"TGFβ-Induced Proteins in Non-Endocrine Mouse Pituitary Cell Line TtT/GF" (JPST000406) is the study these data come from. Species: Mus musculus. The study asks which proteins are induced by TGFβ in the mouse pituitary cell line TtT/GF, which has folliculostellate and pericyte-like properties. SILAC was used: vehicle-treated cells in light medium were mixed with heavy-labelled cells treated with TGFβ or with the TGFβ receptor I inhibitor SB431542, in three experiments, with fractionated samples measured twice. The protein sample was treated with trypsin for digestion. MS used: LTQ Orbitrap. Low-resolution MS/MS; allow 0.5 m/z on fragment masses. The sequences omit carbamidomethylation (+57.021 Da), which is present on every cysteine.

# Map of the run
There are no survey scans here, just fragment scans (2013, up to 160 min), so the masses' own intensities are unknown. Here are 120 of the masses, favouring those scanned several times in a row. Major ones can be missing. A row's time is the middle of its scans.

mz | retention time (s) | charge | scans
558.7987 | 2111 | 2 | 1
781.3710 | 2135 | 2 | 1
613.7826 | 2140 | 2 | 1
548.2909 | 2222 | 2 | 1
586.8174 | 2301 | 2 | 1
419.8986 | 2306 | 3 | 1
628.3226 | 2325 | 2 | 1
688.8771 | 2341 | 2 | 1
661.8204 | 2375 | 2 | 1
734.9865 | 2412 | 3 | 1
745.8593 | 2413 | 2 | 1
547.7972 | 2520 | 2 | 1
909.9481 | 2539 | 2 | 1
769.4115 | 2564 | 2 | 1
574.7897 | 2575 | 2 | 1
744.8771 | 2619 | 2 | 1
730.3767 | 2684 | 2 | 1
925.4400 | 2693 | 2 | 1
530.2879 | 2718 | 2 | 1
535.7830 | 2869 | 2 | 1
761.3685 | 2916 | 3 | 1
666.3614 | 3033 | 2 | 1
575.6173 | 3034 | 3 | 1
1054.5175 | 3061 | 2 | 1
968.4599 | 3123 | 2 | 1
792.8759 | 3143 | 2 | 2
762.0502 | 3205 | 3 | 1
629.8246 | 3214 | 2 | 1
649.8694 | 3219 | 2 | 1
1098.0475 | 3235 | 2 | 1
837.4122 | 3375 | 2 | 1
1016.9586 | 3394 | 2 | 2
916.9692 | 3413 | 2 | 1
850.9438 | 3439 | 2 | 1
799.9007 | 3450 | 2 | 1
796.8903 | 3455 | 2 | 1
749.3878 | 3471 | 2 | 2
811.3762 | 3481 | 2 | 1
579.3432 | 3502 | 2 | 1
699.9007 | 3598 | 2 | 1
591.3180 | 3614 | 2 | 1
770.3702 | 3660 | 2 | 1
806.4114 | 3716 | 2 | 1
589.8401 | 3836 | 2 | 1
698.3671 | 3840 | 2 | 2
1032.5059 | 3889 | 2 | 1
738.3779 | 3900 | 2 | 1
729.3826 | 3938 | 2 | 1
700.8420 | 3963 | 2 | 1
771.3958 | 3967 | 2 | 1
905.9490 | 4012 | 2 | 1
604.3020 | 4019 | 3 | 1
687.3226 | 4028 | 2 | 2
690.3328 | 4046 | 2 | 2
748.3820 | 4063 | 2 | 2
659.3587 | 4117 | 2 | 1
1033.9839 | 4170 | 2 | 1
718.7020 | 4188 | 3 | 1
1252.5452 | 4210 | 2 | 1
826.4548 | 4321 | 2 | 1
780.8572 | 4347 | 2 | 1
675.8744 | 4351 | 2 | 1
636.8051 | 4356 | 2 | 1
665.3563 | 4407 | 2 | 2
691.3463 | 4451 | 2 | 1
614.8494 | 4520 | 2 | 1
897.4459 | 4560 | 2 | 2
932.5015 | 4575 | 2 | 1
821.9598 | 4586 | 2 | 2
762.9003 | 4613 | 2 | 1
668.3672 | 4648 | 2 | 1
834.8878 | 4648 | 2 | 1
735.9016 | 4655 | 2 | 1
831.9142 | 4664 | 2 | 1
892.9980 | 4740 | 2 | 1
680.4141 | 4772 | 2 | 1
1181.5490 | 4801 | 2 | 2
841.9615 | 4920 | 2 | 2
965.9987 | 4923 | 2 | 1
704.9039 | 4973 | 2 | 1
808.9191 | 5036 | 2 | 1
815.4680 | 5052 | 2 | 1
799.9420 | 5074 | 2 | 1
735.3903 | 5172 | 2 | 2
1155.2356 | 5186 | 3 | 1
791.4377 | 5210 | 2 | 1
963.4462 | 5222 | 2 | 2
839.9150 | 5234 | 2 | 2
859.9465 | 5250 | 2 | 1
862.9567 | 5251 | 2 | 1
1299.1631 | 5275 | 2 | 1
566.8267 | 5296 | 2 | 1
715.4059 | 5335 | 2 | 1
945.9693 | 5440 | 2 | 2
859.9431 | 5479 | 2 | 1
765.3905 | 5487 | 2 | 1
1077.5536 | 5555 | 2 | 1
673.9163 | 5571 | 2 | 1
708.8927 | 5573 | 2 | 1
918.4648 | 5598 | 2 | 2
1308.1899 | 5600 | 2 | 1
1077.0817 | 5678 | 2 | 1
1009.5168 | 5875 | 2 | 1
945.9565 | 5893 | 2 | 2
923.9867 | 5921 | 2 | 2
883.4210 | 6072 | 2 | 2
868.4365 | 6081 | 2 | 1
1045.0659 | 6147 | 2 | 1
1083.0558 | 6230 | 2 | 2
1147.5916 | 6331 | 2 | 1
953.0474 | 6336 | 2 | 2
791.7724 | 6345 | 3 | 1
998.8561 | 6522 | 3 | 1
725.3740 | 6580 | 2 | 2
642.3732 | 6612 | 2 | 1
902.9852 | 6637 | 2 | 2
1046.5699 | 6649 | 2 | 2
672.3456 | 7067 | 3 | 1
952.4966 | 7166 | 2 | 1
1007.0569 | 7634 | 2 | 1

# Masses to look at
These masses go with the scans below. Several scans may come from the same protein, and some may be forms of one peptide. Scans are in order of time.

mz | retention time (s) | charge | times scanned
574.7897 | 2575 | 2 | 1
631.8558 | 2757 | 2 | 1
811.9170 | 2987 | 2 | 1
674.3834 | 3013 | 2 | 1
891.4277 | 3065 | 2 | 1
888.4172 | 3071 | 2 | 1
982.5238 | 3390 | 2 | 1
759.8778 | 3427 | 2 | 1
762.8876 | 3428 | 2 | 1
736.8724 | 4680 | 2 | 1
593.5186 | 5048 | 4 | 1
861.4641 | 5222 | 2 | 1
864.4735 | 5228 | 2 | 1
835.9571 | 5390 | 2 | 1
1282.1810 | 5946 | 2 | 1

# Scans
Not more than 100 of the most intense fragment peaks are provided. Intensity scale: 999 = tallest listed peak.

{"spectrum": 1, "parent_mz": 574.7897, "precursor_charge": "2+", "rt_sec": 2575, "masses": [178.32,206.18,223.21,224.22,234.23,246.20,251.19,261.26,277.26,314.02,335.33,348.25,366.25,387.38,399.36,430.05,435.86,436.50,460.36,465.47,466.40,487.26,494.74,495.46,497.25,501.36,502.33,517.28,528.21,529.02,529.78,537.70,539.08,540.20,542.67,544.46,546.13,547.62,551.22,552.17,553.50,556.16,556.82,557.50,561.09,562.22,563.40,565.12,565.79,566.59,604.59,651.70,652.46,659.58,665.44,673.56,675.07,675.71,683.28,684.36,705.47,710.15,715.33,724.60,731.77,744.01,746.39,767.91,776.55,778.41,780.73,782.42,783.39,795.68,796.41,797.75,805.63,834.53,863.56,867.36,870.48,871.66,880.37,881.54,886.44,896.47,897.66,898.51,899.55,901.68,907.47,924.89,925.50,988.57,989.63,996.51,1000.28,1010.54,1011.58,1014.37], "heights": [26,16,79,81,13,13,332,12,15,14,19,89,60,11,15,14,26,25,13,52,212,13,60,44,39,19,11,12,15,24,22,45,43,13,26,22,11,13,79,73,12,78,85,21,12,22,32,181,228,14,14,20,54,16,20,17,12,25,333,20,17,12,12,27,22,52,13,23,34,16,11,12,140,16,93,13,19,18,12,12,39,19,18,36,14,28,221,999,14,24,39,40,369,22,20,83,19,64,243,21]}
Call: HLDMADLEAK[+6.0201]
Estimated confidence: near certain, 99%
Peak labels: a2 at 223.21 | y2 at 224.22 | b2 at 251.19 | b3-H2O at 348.25 | b3 at 366.25 | y4 at 466.40 | b4 at 497.25 | y5-H2O at 563.40 | parent-H2O++ at 565.79 | y6 at 652.46 | b6 at 683.28 | b6 13C at 684.36 | y7 at 783.39 | b7 at 796.41 | y8-NH3 at 881.54 | y8 at 898.51 | y8 13C at 899.55 | b8-H2O at 907.47 | b8 at 925.50 | b9 at 996.51 | y9 at 1011.58

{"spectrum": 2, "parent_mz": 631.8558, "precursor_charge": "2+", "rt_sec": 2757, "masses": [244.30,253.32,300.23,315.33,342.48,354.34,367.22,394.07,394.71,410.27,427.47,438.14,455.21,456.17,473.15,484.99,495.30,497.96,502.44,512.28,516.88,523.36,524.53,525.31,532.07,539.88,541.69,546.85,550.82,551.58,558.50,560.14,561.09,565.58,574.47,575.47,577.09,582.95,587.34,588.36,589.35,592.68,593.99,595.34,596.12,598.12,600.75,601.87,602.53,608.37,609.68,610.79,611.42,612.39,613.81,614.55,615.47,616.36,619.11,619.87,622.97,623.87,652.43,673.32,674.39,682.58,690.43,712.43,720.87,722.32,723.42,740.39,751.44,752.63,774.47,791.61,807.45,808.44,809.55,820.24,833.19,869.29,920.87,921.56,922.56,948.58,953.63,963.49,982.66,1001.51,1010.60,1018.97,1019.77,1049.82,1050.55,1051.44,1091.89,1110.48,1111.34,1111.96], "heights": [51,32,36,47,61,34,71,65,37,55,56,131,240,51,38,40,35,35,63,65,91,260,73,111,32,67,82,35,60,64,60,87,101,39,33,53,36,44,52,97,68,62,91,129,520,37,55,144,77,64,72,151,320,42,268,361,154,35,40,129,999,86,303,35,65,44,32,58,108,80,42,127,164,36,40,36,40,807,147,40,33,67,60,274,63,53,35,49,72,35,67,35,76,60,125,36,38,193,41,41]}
Call: AAAQLGVEELQK[+6.0201]
Estimated confidence: near certain, 99%
Peak labels: b5-NH3 at 438.14 | b5 at 455.21 | b5 13C at 456.17 | b6-NH3 at 495.30 | b6 at 512.28 | y4 at 523.36 | y4 13C at 524.53 | y9++ at 525.31 | y10++ at 561.09 | y11++ at 596.12 | b7 at 611.42 | b7 13C at 612.39 | parent-H2O++ at 622.97 | y5 at 652.43 | a8 at 712.43 | b8-H2O at 722.32 | b8 at 740.39 | y6 at 751.44 | y6 13C at 752.63 | y7 at 808.44 | y7 13C at 809.55 | y8 at 921.56 | y8 13C at 922.56 | b10 at 982.66 | b11 at 1110.48 | b11 13C at 1111.34

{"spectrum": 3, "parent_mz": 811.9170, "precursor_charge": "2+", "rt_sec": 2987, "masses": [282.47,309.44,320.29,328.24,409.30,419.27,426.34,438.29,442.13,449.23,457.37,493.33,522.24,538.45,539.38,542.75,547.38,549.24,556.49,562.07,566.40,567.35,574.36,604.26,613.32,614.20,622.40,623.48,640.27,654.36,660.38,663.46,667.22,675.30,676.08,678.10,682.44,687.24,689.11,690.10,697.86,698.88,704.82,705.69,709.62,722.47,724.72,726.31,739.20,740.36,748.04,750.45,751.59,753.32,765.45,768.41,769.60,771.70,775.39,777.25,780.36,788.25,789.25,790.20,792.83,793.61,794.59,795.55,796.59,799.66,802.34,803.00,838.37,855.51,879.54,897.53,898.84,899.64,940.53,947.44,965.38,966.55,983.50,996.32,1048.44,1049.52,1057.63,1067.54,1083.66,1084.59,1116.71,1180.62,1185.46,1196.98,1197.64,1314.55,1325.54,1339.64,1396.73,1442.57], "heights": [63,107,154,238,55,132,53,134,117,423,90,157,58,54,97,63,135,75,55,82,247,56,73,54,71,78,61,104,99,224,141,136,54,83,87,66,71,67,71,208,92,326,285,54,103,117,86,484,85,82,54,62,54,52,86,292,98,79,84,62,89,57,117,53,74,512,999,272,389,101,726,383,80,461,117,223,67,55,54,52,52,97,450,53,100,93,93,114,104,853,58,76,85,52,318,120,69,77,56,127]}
Call: LLAQLTQECQEQR[+6.0201]
Estimated confidence: near certain, 99%
Peak labels: b4-NH3 at 409.30 | b4 at 426.34 | y3 at 438.29 | b5 at 539.38 | y4 at 566.40 | y4 13C at 567.35 | b6-H2O at 622.40 | b6-NH3 at 623.48 | y10++ at 663.46 | y11++ at 698.88 | y5 at 726.31 | b7-H2O at 750.45 | b7 at 768.41 | b7 13C at 769.60 | parent-H2O++ at 803.00 | y6-NH3 at 838.37 | y6 at 855.51 | b8-H2O at 879.54 | b8 at 897.53 | y7 at 983.50 | b9 at 1057.63 | y8-NH3 at 1067.54 | y8 at 1084.59 | y9-NH3 at 1180.62 | y9 at 1197.64 | y11 at 1396.73

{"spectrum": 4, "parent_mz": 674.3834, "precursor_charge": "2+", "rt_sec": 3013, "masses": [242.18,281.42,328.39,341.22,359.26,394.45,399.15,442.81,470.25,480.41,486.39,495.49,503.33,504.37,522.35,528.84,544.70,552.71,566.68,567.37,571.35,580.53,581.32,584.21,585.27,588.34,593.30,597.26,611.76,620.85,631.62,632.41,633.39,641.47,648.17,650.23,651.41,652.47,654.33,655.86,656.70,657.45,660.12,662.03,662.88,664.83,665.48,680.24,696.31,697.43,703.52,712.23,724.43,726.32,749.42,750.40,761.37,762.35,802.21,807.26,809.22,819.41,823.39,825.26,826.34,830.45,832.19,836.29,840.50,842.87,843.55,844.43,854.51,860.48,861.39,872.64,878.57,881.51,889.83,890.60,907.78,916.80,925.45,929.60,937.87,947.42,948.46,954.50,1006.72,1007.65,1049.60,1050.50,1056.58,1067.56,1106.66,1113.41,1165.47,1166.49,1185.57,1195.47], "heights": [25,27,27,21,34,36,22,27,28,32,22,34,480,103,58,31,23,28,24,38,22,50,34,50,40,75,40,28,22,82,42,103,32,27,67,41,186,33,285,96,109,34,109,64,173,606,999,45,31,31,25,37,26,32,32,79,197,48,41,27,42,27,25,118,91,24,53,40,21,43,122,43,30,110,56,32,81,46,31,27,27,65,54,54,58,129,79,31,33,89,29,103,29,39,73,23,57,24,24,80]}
Call: QLVEQVEQIQK[+6.0201]
Estimated confidence: near certain, 99%
Peak labels: b2 at 242.18 | b3 at 341.22 | b4 at 470.25 | y4 at 522.35 | y5 at 651.41 | y5 13C at 652.47 | parent-H2O++ at 665.48 | b6 at 697.43 | y6 at 750.40 | y7-H2O at 860.48 | y7 at 878.57 | b8 at 954.50 | y8 at 1007.65 | b9-H2O at 1049.60 | b9-NH3 at 1050.50 | b9 at 1067.56 | y9 at 1106.66

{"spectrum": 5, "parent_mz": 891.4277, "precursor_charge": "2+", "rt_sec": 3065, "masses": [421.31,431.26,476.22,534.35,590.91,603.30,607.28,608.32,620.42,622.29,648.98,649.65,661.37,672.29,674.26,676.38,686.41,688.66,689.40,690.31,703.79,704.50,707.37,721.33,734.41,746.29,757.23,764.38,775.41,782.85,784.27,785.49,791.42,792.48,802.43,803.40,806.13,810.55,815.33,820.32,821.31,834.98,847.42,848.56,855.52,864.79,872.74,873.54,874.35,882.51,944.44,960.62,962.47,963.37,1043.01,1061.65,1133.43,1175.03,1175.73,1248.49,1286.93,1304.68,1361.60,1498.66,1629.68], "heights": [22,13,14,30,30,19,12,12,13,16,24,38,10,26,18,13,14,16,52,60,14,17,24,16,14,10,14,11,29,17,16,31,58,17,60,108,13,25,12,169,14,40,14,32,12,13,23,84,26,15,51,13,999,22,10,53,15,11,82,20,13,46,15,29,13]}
Call: ISGGYENVPTDDIHMK[+6.0201]
Estimated confidence: near certain, 99%
Peak labels: y3 at 421.31 | y4 at 534.35 | y14++ at 791.42 | b8-H2O at 802.43 | b8-NH3 at 803.40 | b8 at 820.32 | b8 13C at 821.31 | y15++ at 834.98 | y7-NH3 at 848.56 | y8-H2O at 944.44 | y8 at 962.47 | y8 13C at 963.37 | y9 at 1061.65 | y10 at 1175.73 | b12 at 1248.49 | y11 at 1304.68 | b14 at 1498.66

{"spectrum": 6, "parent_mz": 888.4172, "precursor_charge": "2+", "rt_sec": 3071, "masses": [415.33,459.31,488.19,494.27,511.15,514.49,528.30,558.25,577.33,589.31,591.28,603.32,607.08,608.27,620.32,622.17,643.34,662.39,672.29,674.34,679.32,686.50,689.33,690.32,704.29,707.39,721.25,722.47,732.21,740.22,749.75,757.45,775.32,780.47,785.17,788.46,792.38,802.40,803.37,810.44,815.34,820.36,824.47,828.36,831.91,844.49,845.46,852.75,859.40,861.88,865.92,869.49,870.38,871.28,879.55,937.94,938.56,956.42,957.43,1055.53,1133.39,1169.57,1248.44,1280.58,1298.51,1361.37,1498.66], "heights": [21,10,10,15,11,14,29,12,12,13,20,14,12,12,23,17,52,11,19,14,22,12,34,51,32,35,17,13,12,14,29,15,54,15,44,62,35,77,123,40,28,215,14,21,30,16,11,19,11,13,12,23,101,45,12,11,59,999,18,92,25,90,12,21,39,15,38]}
Against scan 5, this peptide measures about 6.02 Da lighter. Recurring here: scan 5's b8 and b14. Moved by the same mass: that scan's y3 to 415.33, y4 to 528.30, y8 to 956.42, y9 to 1055.53, y10 to 1169.57.
Call: ISGGYENVPTDDIHMK
Estimated confidence: near certain, 99%
Peak labels: y3 at 415.33 | y4 at 528.30 | y5 at 643.34 | b7-NH3 at 704.29 | y14++ at 788.46 | a8 at 792.38 | b8-H2O at 802.40 | b8-NH3 at 803.37 | b15++ at 815.34 | b8 at 820.36 | y15++ at 831.91 | y7 at 859.40 | y8-H2O at 938.56 | y8 at 956.42 | y8 13C at 957.43 | y9 at 1055.53 | b11 at 1133.39 | y10 at 1169.57 | y11-H2O at 1280.58 | y11 at 1298.51 | b14 at 1498.66

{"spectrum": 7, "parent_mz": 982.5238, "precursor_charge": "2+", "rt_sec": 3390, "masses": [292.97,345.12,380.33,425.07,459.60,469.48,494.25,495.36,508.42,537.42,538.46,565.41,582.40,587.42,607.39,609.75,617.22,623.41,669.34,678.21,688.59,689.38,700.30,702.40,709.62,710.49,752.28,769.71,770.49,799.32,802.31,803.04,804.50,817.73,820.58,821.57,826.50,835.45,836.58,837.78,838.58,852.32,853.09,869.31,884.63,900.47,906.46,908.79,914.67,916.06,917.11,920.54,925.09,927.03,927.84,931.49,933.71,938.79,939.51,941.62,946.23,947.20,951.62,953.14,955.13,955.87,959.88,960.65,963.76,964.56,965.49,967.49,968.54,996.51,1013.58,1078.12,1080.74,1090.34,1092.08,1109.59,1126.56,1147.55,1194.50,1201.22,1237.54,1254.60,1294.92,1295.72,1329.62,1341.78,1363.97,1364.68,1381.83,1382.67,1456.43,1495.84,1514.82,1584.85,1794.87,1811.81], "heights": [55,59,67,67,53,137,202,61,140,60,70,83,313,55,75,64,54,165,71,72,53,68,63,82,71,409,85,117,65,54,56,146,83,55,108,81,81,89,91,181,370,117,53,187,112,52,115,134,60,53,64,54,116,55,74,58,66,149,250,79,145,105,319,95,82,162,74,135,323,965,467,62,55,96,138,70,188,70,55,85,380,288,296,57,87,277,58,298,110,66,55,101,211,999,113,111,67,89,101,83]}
Call: IINQISTNEIQSDQNLK[+6.0201]
Estimated confidence: near certain, 99%
Peak labels: y3 at 380.33 | b4 at 469.48 | y4 at 508.42 | b5-NH3 at 565.41 | b5 at 582.40 | y5 at 623.41 | b6 at 669.34 | y6 at 710.49 | y7-H2O at 820.58 | y7 at 838.58 | b8 at 884.63 | y8-H2O at 933.71 | y8 at 951.62 | b9-NH3 at 996.51 | b9 at 1013.58 | y9 at 1080.74 | b10-NH3 at 1109.59 | b10 at 1126.56 | y10 at 1194.50 | b11 at 1254.60 | y11 at 1295.72 | b12 at 1341.78 | y12-H2O at 1364.68 | y12 at 1382.67 | y13 at 1495.84 | b14 at 1584.85 | b16-NH3 at 1794.87 | b16 at 1811.81

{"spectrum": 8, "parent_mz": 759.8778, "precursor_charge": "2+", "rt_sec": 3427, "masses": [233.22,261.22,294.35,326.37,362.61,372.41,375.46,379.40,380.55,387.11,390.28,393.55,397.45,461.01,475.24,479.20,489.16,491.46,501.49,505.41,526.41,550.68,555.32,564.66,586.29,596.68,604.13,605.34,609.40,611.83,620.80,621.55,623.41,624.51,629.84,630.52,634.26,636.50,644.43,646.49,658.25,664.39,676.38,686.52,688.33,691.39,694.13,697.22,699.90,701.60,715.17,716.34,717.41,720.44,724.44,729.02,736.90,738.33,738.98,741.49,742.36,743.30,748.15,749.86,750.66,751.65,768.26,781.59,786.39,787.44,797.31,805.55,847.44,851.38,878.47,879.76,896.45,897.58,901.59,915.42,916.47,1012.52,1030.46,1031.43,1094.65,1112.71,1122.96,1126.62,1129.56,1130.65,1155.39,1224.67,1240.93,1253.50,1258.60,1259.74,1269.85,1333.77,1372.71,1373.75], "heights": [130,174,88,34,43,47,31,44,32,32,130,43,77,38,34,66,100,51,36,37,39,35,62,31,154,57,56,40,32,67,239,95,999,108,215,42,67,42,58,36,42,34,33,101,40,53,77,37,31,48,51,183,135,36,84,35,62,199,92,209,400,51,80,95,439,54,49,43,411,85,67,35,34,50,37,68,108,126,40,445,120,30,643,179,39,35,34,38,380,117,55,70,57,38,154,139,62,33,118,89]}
Call: FLEVDEYPEHIK
Estimated confidence: near certain, 99%
Peak labels: a2 at 233.22 | b2 at 261.22 | b3 at 390.28 | b4 at 489.16 | y4 at 526.41 | b5-H2O at 586.29 | y10-H2O++ at 620.80 | y5 at 623.41 | y5 13C at 624.51 | y10++ at 629.84 | y11++ at 686.52 | parent-H2O++ at 750.66 | y6 at 786.39 | y6 13C at 787.44 | b7-H2O at 878.47 | b7 at 896.45 | y7 at 915.42 | y7 13C at 916.47 | y8-H2O at 1012.52 | y8 at 1030.46 | y8 13C at 1031.43 | y9 at 1129.56 | y9 13C at 1130.65 | y10 at 1258.60 | y10 13C at 1259.74 | b11 at 1372.71 | b11 13C at 1373.75

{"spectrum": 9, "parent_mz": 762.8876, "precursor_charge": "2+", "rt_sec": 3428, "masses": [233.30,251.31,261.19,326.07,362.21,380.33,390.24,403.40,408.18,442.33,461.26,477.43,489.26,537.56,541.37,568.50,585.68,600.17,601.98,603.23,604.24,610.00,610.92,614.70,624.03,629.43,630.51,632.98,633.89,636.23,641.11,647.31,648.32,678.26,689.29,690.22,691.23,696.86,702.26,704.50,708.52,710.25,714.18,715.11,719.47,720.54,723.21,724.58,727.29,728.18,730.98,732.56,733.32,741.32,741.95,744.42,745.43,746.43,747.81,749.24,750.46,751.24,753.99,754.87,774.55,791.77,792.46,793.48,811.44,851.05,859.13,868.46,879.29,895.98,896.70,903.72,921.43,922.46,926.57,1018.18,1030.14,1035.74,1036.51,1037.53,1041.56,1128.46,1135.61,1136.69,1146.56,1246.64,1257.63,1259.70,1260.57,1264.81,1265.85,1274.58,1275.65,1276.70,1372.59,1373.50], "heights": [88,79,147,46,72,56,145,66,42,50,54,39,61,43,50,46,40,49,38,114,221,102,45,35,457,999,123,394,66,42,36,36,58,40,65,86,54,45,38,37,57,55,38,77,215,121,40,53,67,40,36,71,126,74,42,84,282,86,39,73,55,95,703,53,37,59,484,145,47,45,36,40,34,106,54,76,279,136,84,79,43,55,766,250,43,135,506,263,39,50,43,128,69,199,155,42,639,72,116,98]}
Against scan 8, this peptide measures about 6.02 Da heavier. Recurring here: scan 8's b2, b3, b4 and b11. Moved by the same mass: scan 8's y5 to 629.43, y6 to 792.46, y7 to 921.43, y8 to 1036.51, y9 to 1135.61.
Call: FLEVDEYPEHIK[+6.0201]
Estimated confidence: near certain, 99%
Peak labels: a2 at 233.30 | b2 at 261.19 | a3 at 362.21 | b3 at 390.24 | y3 at 403.40 | b4 at 489.26 | b5 at 604.24 | y10-H2O++ at 624.03 | y5 at 629.43 | y5 13C at 630.51 | y10++ at 632.98 | b6 at 733.32 | parent-H2O++ at 753.99 | y6-H2O at 774.55 | y6 at 792.46 | y6 13C at 793.48 | a7 at 868.46 | y7 at 921.43 | y7 13C at 922.46 | y8 at 1036.51 | y8 13C at 1037.53 | y9 at 1135.61 | y9 13C at 1136.69 | y10-H2O at 1246.64 | b10 at 1259.70 | b10 13C at 1260.57 | y10 at 1264.81 | y10 13C at 1265.85 | b11 at 1372.59 | b11 13C at 1373.50

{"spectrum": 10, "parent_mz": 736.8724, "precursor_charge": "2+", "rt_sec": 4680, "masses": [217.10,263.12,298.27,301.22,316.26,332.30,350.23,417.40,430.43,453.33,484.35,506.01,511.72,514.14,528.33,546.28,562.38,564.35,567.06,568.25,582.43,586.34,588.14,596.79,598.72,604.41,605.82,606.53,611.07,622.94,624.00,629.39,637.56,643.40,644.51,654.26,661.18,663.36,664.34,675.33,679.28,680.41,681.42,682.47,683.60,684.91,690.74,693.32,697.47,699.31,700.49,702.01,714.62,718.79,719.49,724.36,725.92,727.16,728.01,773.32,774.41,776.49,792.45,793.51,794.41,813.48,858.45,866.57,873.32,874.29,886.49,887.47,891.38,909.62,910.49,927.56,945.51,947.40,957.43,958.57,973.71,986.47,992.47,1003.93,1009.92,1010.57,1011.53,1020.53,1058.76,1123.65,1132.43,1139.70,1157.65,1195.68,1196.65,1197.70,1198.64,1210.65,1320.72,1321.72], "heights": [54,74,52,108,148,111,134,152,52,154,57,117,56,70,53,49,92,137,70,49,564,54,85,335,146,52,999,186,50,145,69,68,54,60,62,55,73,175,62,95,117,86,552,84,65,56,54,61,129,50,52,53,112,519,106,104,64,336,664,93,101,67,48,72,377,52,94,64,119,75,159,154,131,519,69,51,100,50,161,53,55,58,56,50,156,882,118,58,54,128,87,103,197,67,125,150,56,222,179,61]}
Call: FDSLTDLVEHYK[+6.0201]
Estimated confidence: near certain, 99%
Peak labels: b2 at 263.12 | y2-H2O at 298.27 | y2 at 316.26 | b3 at 350.23 | y3 at 453.33 | y8++ at 506.01 | b5-H2O at 546.28 | y9++ at 562.38 | b5 at 564.35 | y4 at 582.43 | y10++ at 605.82 | y11++ or y5-H2O at 663.36 | b6 at 679.28 | y5 at 681.42 | y5 13C at 682.47 | parent-H2O++ at 728.01 | b7-H2O at 774.41 | y6-H2O at 776.49 | b7 at 792.45 | y6 at 794.41 | b8 at 891.38 | y7 at 909.62 | y7 13C at 910.49 | y8 at 1010.57 | y8 13C at 1011.53 | b9 at 1020.53 | y9 at 1123.65 | b10 at 1157.65 | y10 at 1210.65 | b11 at 1320.72 | b11 13C at 1321.72

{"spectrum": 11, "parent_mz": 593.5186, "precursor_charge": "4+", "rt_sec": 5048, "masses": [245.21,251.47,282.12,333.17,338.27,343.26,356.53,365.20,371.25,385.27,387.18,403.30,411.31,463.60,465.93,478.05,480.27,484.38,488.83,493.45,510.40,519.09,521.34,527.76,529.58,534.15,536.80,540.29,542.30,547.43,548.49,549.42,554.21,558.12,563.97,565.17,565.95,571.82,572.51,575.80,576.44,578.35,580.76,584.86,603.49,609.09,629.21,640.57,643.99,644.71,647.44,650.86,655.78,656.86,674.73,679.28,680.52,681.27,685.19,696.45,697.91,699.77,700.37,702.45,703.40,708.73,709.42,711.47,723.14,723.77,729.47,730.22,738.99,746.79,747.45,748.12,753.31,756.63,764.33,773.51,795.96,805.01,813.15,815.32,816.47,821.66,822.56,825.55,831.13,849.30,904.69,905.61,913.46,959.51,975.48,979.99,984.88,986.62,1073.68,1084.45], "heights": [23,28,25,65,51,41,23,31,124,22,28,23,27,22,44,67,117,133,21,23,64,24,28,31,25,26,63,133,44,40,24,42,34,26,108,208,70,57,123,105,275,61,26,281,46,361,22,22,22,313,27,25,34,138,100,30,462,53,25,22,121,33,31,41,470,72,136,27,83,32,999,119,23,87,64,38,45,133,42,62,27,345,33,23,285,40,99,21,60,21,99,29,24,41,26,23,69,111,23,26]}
Call: NAFACFDEEASGFIHEDHLR[+6.0201]
Estimated confidence: near certain, 99%
Peak labels: b3 at 333.17 | y10++ at 609.09 | y11++ at 644.71 | y16+++ at 656.86 | y17+++ at 680.52 | y18+++ at 729.47 | y15++ or b16-H2O++ at 904.69 | b9 at 1084.45

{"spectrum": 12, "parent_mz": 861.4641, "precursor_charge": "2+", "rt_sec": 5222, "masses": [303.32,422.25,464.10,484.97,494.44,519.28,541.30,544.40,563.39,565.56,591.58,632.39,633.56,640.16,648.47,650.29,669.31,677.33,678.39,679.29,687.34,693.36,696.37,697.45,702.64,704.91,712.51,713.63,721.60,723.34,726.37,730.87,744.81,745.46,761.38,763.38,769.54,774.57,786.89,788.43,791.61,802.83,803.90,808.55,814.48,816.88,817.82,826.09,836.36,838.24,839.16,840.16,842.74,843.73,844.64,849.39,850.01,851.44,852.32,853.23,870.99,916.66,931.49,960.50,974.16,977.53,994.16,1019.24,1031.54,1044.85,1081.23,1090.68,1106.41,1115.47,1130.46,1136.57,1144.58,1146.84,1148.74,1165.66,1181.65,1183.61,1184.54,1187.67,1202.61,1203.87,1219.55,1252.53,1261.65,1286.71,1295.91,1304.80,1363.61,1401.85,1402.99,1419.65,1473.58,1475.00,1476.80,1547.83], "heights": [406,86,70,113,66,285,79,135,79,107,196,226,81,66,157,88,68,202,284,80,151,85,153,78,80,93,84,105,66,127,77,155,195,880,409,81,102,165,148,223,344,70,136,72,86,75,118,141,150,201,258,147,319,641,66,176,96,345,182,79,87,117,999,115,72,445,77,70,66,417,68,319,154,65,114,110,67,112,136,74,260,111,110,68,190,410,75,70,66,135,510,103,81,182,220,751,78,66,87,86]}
Call: AEIINHLADLLTDQR
Estimated confidence: near certain, 99%
Peak labels: y2 at 303.32 | y4 at 519.28 | b5 at 541.30 | y10++ at 591.58 | y5 at 632.39 | y5 13C at 633.56 | y11++ at 648.47 | b6 at 678.39 | b6 13C at 679.29 | y12++ at 704.91 | y6 at 745.46 | y13++ at 761.38 | b14++ or b7-NH3 at 774.57 | b7 at 791.61 | y14++ at 826.09 | y8 at 931.49 | b9-NH3 at 960.50 | b9 at 977.53 | y9 at 1044.85 | b10 at 1090.68 | y10 at 1181.65 | b11 at 1203.87 | b12-H2O at 1286.71 | y11 at 1295.91 | b12 at 1304.80 | b13-H2O at 1401.85 | b13 at 1419.65 | b14 at 1547.83

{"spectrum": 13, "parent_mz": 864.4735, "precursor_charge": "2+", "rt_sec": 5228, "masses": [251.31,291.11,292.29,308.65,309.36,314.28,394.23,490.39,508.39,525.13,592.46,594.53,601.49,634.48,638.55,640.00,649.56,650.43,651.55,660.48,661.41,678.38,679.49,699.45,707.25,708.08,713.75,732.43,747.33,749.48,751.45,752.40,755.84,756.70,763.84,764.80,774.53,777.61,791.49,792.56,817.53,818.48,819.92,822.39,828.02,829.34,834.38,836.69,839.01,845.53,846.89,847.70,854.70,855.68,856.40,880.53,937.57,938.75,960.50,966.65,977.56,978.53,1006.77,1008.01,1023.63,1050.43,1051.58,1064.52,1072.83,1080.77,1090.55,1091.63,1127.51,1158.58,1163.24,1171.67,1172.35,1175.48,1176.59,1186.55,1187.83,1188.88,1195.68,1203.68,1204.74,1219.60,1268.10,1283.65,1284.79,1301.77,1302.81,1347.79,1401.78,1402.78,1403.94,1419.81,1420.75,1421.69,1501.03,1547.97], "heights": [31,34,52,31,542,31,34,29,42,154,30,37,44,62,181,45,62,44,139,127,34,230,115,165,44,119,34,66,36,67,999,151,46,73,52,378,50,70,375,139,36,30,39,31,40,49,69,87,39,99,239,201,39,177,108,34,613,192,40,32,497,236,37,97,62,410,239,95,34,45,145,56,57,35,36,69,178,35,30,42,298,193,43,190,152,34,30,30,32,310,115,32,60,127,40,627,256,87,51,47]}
Relative to scan 12, this peptide measures about 6.02 Da heavier. Recurring here: that scan's b6, b7, b9, b10, b11, b13 and b14. Moved by the same mass: scan 12's y2 to 309.36, y5 to 638.55, y6 to 751.45, y8 to 937.57, y10 to 1187.83.
Call: AEIINHLADLLTDQR[+6.0201]
Estimated confidence: near certain, 99%
Peak labels: y2-NH3 at 292.29 | y2 at 309.36 | b3 at 314.28 | y4-NH3 at 508.39 | y5 at 638.55 | y11++ at 651.55 | b6-H2O at 660.48 | b6 at 678.38 | b6 13C at 679.49 | y12++ at 708.08 | y6 at 751.45 | y6 13C at 752.40 | y13++ at 764.80 | b7 at 791.49 | b7 13C at 792.56 | b8-NH3 at 845.53 | parent-H2O++ at 855.68 | y8 at 937.57 | y8 13C at 938.75 | b9-NH3 at 960.50 | b9 at 977.56 | b9 13C at 978.53 | b10 at 1090.55 | b10 13C at 1091.63 | y10 at 1187.83 | y10 13C at 1188.88 | b11 at 1203.68 | b11 13C at 1204.74 | y11-H2O at 1283.65 | y11-NH3 at 1284.79 | y11 at 1301.77 | y11 13C at 1302.81 | b13-H2O at 1401.78 | b13-NH3 at 1402.78 | b13-NH3 13C at 1403.94 | b13 at 1419.81 | b13 13C at 1420.75 | b14 at 1547.97

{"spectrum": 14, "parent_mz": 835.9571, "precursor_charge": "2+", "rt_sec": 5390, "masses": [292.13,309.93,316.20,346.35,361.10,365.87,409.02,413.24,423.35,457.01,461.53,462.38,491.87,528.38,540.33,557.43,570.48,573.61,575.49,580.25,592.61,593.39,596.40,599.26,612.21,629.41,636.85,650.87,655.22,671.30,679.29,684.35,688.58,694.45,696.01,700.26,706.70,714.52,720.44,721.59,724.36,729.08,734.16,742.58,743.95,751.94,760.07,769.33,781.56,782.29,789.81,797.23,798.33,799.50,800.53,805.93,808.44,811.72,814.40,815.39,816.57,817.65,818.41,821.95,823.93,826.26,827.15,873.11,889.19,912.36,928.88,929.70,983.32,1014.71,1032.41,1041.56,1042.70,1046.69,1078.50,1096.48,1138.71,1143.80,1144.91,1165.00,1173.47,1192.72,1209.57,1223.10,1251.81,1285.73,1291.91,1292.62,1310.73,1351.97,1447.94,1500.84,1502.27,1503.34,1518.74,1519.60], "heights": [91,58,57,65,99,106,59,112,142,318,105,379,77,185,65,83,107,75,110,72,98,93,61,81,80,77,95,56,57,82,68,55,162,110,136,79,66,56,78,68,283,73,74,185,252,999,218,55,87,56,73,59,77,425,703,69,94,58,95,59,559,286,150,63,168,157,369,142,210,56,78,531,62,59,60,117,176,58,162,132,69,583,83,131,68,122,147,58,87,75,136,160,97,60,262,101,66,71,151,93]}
Call: APDEDTLIQLLTHAK[+6.0201]
Estimated confidence: near certain, 99%
Peak labels: y3 at 361.10 | y7++ at 409.02 | b4 at 413.24 | y4 at 462.38 | b5 at 528.38 | y5-H2O at 557.43 | y5 at 575.49 | b6 at 629.41 | y6 at 688.58 | y12++ at 694.45 | a7 at 714.52 | b7-H2O at 724.36 | b7 at 742.58 | y13++ at 751.94 | b14++ at 760.07 | y14++ at 800.53 | y7 at 816.57 | y7 13C at 817.65 | parent-H2O++ at 827.15 | y8 at 929.70 | y9 at 1042.70 | b10-H2O at 1078.50 | b10 at 1096.48 | y10 at 1143.80 | y10 13C at 1144.91 | b11-NH3 at 1192.72 | b11 at 1209.57 | b12-H2O at 1292.62 | b12 at 1310.73 | b13 at 1447.94 | b14-H2O at 1500.84 | b14 at 1518.74 | b14 13C at 1519.60

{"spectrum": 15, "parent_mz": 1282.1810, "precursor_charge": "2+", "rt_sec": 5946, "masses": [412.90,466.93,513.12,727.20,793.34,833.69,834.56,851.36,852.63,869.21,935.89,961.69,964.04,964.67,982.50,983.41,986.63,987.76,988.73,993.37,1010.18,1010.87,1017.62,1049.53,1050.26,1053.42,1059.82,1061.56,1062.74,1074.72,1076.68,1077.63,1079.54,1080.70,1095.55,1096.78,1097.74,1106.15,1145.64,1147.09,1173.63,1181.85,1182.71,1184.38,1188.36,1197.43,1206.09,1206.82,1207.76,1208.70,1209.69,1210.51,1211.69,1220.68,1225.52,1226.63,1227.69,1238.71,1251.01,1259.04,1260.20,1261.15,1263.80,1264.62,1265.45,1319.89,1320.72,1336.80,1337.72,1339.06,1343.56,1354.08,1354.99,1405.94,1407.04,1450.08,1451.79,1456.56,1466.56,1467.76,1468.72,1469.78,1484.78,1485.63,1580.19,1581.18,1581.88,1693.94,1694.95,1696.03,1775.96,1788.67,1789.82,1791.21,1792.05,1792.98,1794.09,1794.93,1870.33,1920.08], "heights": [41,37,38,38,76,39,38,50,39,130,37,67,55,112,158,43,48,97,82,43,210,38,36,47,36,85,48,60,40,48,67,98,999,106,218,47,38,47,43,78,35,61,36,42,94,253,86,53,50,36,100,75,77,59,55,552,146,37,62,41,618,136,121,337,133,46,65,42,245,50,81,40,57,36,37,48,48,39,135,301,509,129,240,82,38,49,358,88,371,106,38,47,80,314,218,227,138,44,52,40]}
Call: LSQESPQVLLNQFPCENLLTVK[+6.0201]
Estimated confidence: near certain, 99%
Peak labels: b8-H2O at 851.36 | y16++ at 961.69 | y8 or b9 at 982.50 | y17++ at 1010.18 | y18++ at 1053.42 | y9-H2O at 1061.56 | y9-H2O 13C at 1062.74 | b10-H2O at 1077.63 | y9 at 1079.54 | y9 13C at 1080.70 | b10 at 1095.55 | b11 at 1209.69 | b11 13C at 1210.51 | y10 at 1226.63 | y10 13C at 1227.69 | b12-NH3 at 1320.72 | b12 at 1337.72 | y12-NH3 at 1451.79 | b13-NH3 at 1467.76 | y12 at 1468.72 | y12 13C at 1469.78 | b13 at 1484.78 | b13 13C at 1485.63 | y13 at 1581.88 | y14 at 1694.95 | y14 13C at 1696.03 | y15-H2O at 1775.96

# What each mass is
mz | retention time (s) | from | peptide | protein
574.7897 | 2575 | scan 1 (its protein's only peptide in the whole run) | HLDMADLEAK[+6.0201] | Gcat (rests on one peptide)
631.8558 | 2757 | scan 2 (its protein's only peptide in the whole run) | AAAQLGVEELQK[+6.0201] | Golga2 (rests on one peptide)
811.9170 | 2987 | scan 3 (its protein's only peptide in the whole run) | LLAQLTQECQEQR[+6.0201] | Plcb3 (rests on one peptide)
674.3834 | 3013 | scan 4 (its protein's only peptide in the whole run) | QLVEQVEQIQK[+6.0201] | Tmed9 (rests on one peptide)
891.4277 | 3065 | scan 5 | ISGGYENVPTDDIHMK[+6.0201] | Plod2
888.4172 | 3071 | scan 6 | ISGGYENVPTDDIHMK | Plod2
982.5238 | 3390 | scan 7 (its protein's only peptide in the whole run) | IINQISTNEIQSDQNLK[+6.0201] | Angptl2 (rests on one peptide)
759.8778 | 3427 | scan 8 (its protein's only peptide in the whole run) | FLEVDEYPEHIK | Usp47 (rests on one peptide)
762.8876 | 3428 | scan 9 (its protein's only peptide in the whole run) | FLEVDEYPEHIK[+6.0201] | Usp47 (rests on one peptide)
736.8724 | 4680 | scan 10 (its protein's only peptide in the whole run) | FDSLTDLVEHYK[+6.0201] | Ptpn11 (rests on one peptide)
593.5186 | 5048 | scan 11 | NAFACFDEEASGFIHEDHLR[+6.0201] | Myl9
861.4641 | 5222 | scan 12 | AEIINHLADLLTDQR | Aldh18a1
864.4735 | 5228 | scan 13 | AEIINHLADLLTDQR[+6.0201] | Aldh18a1
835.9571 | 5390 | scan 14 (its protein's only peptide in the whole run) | APDEDTLIQLLTHAK[+6.0201] | Ptrh2 (rests on one peptide)
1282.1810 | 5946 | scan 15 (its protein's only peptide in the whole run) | LSQESPQVLLNQFPCENLLTVK[+6.0201] | Ttll12 (rests on one peptide)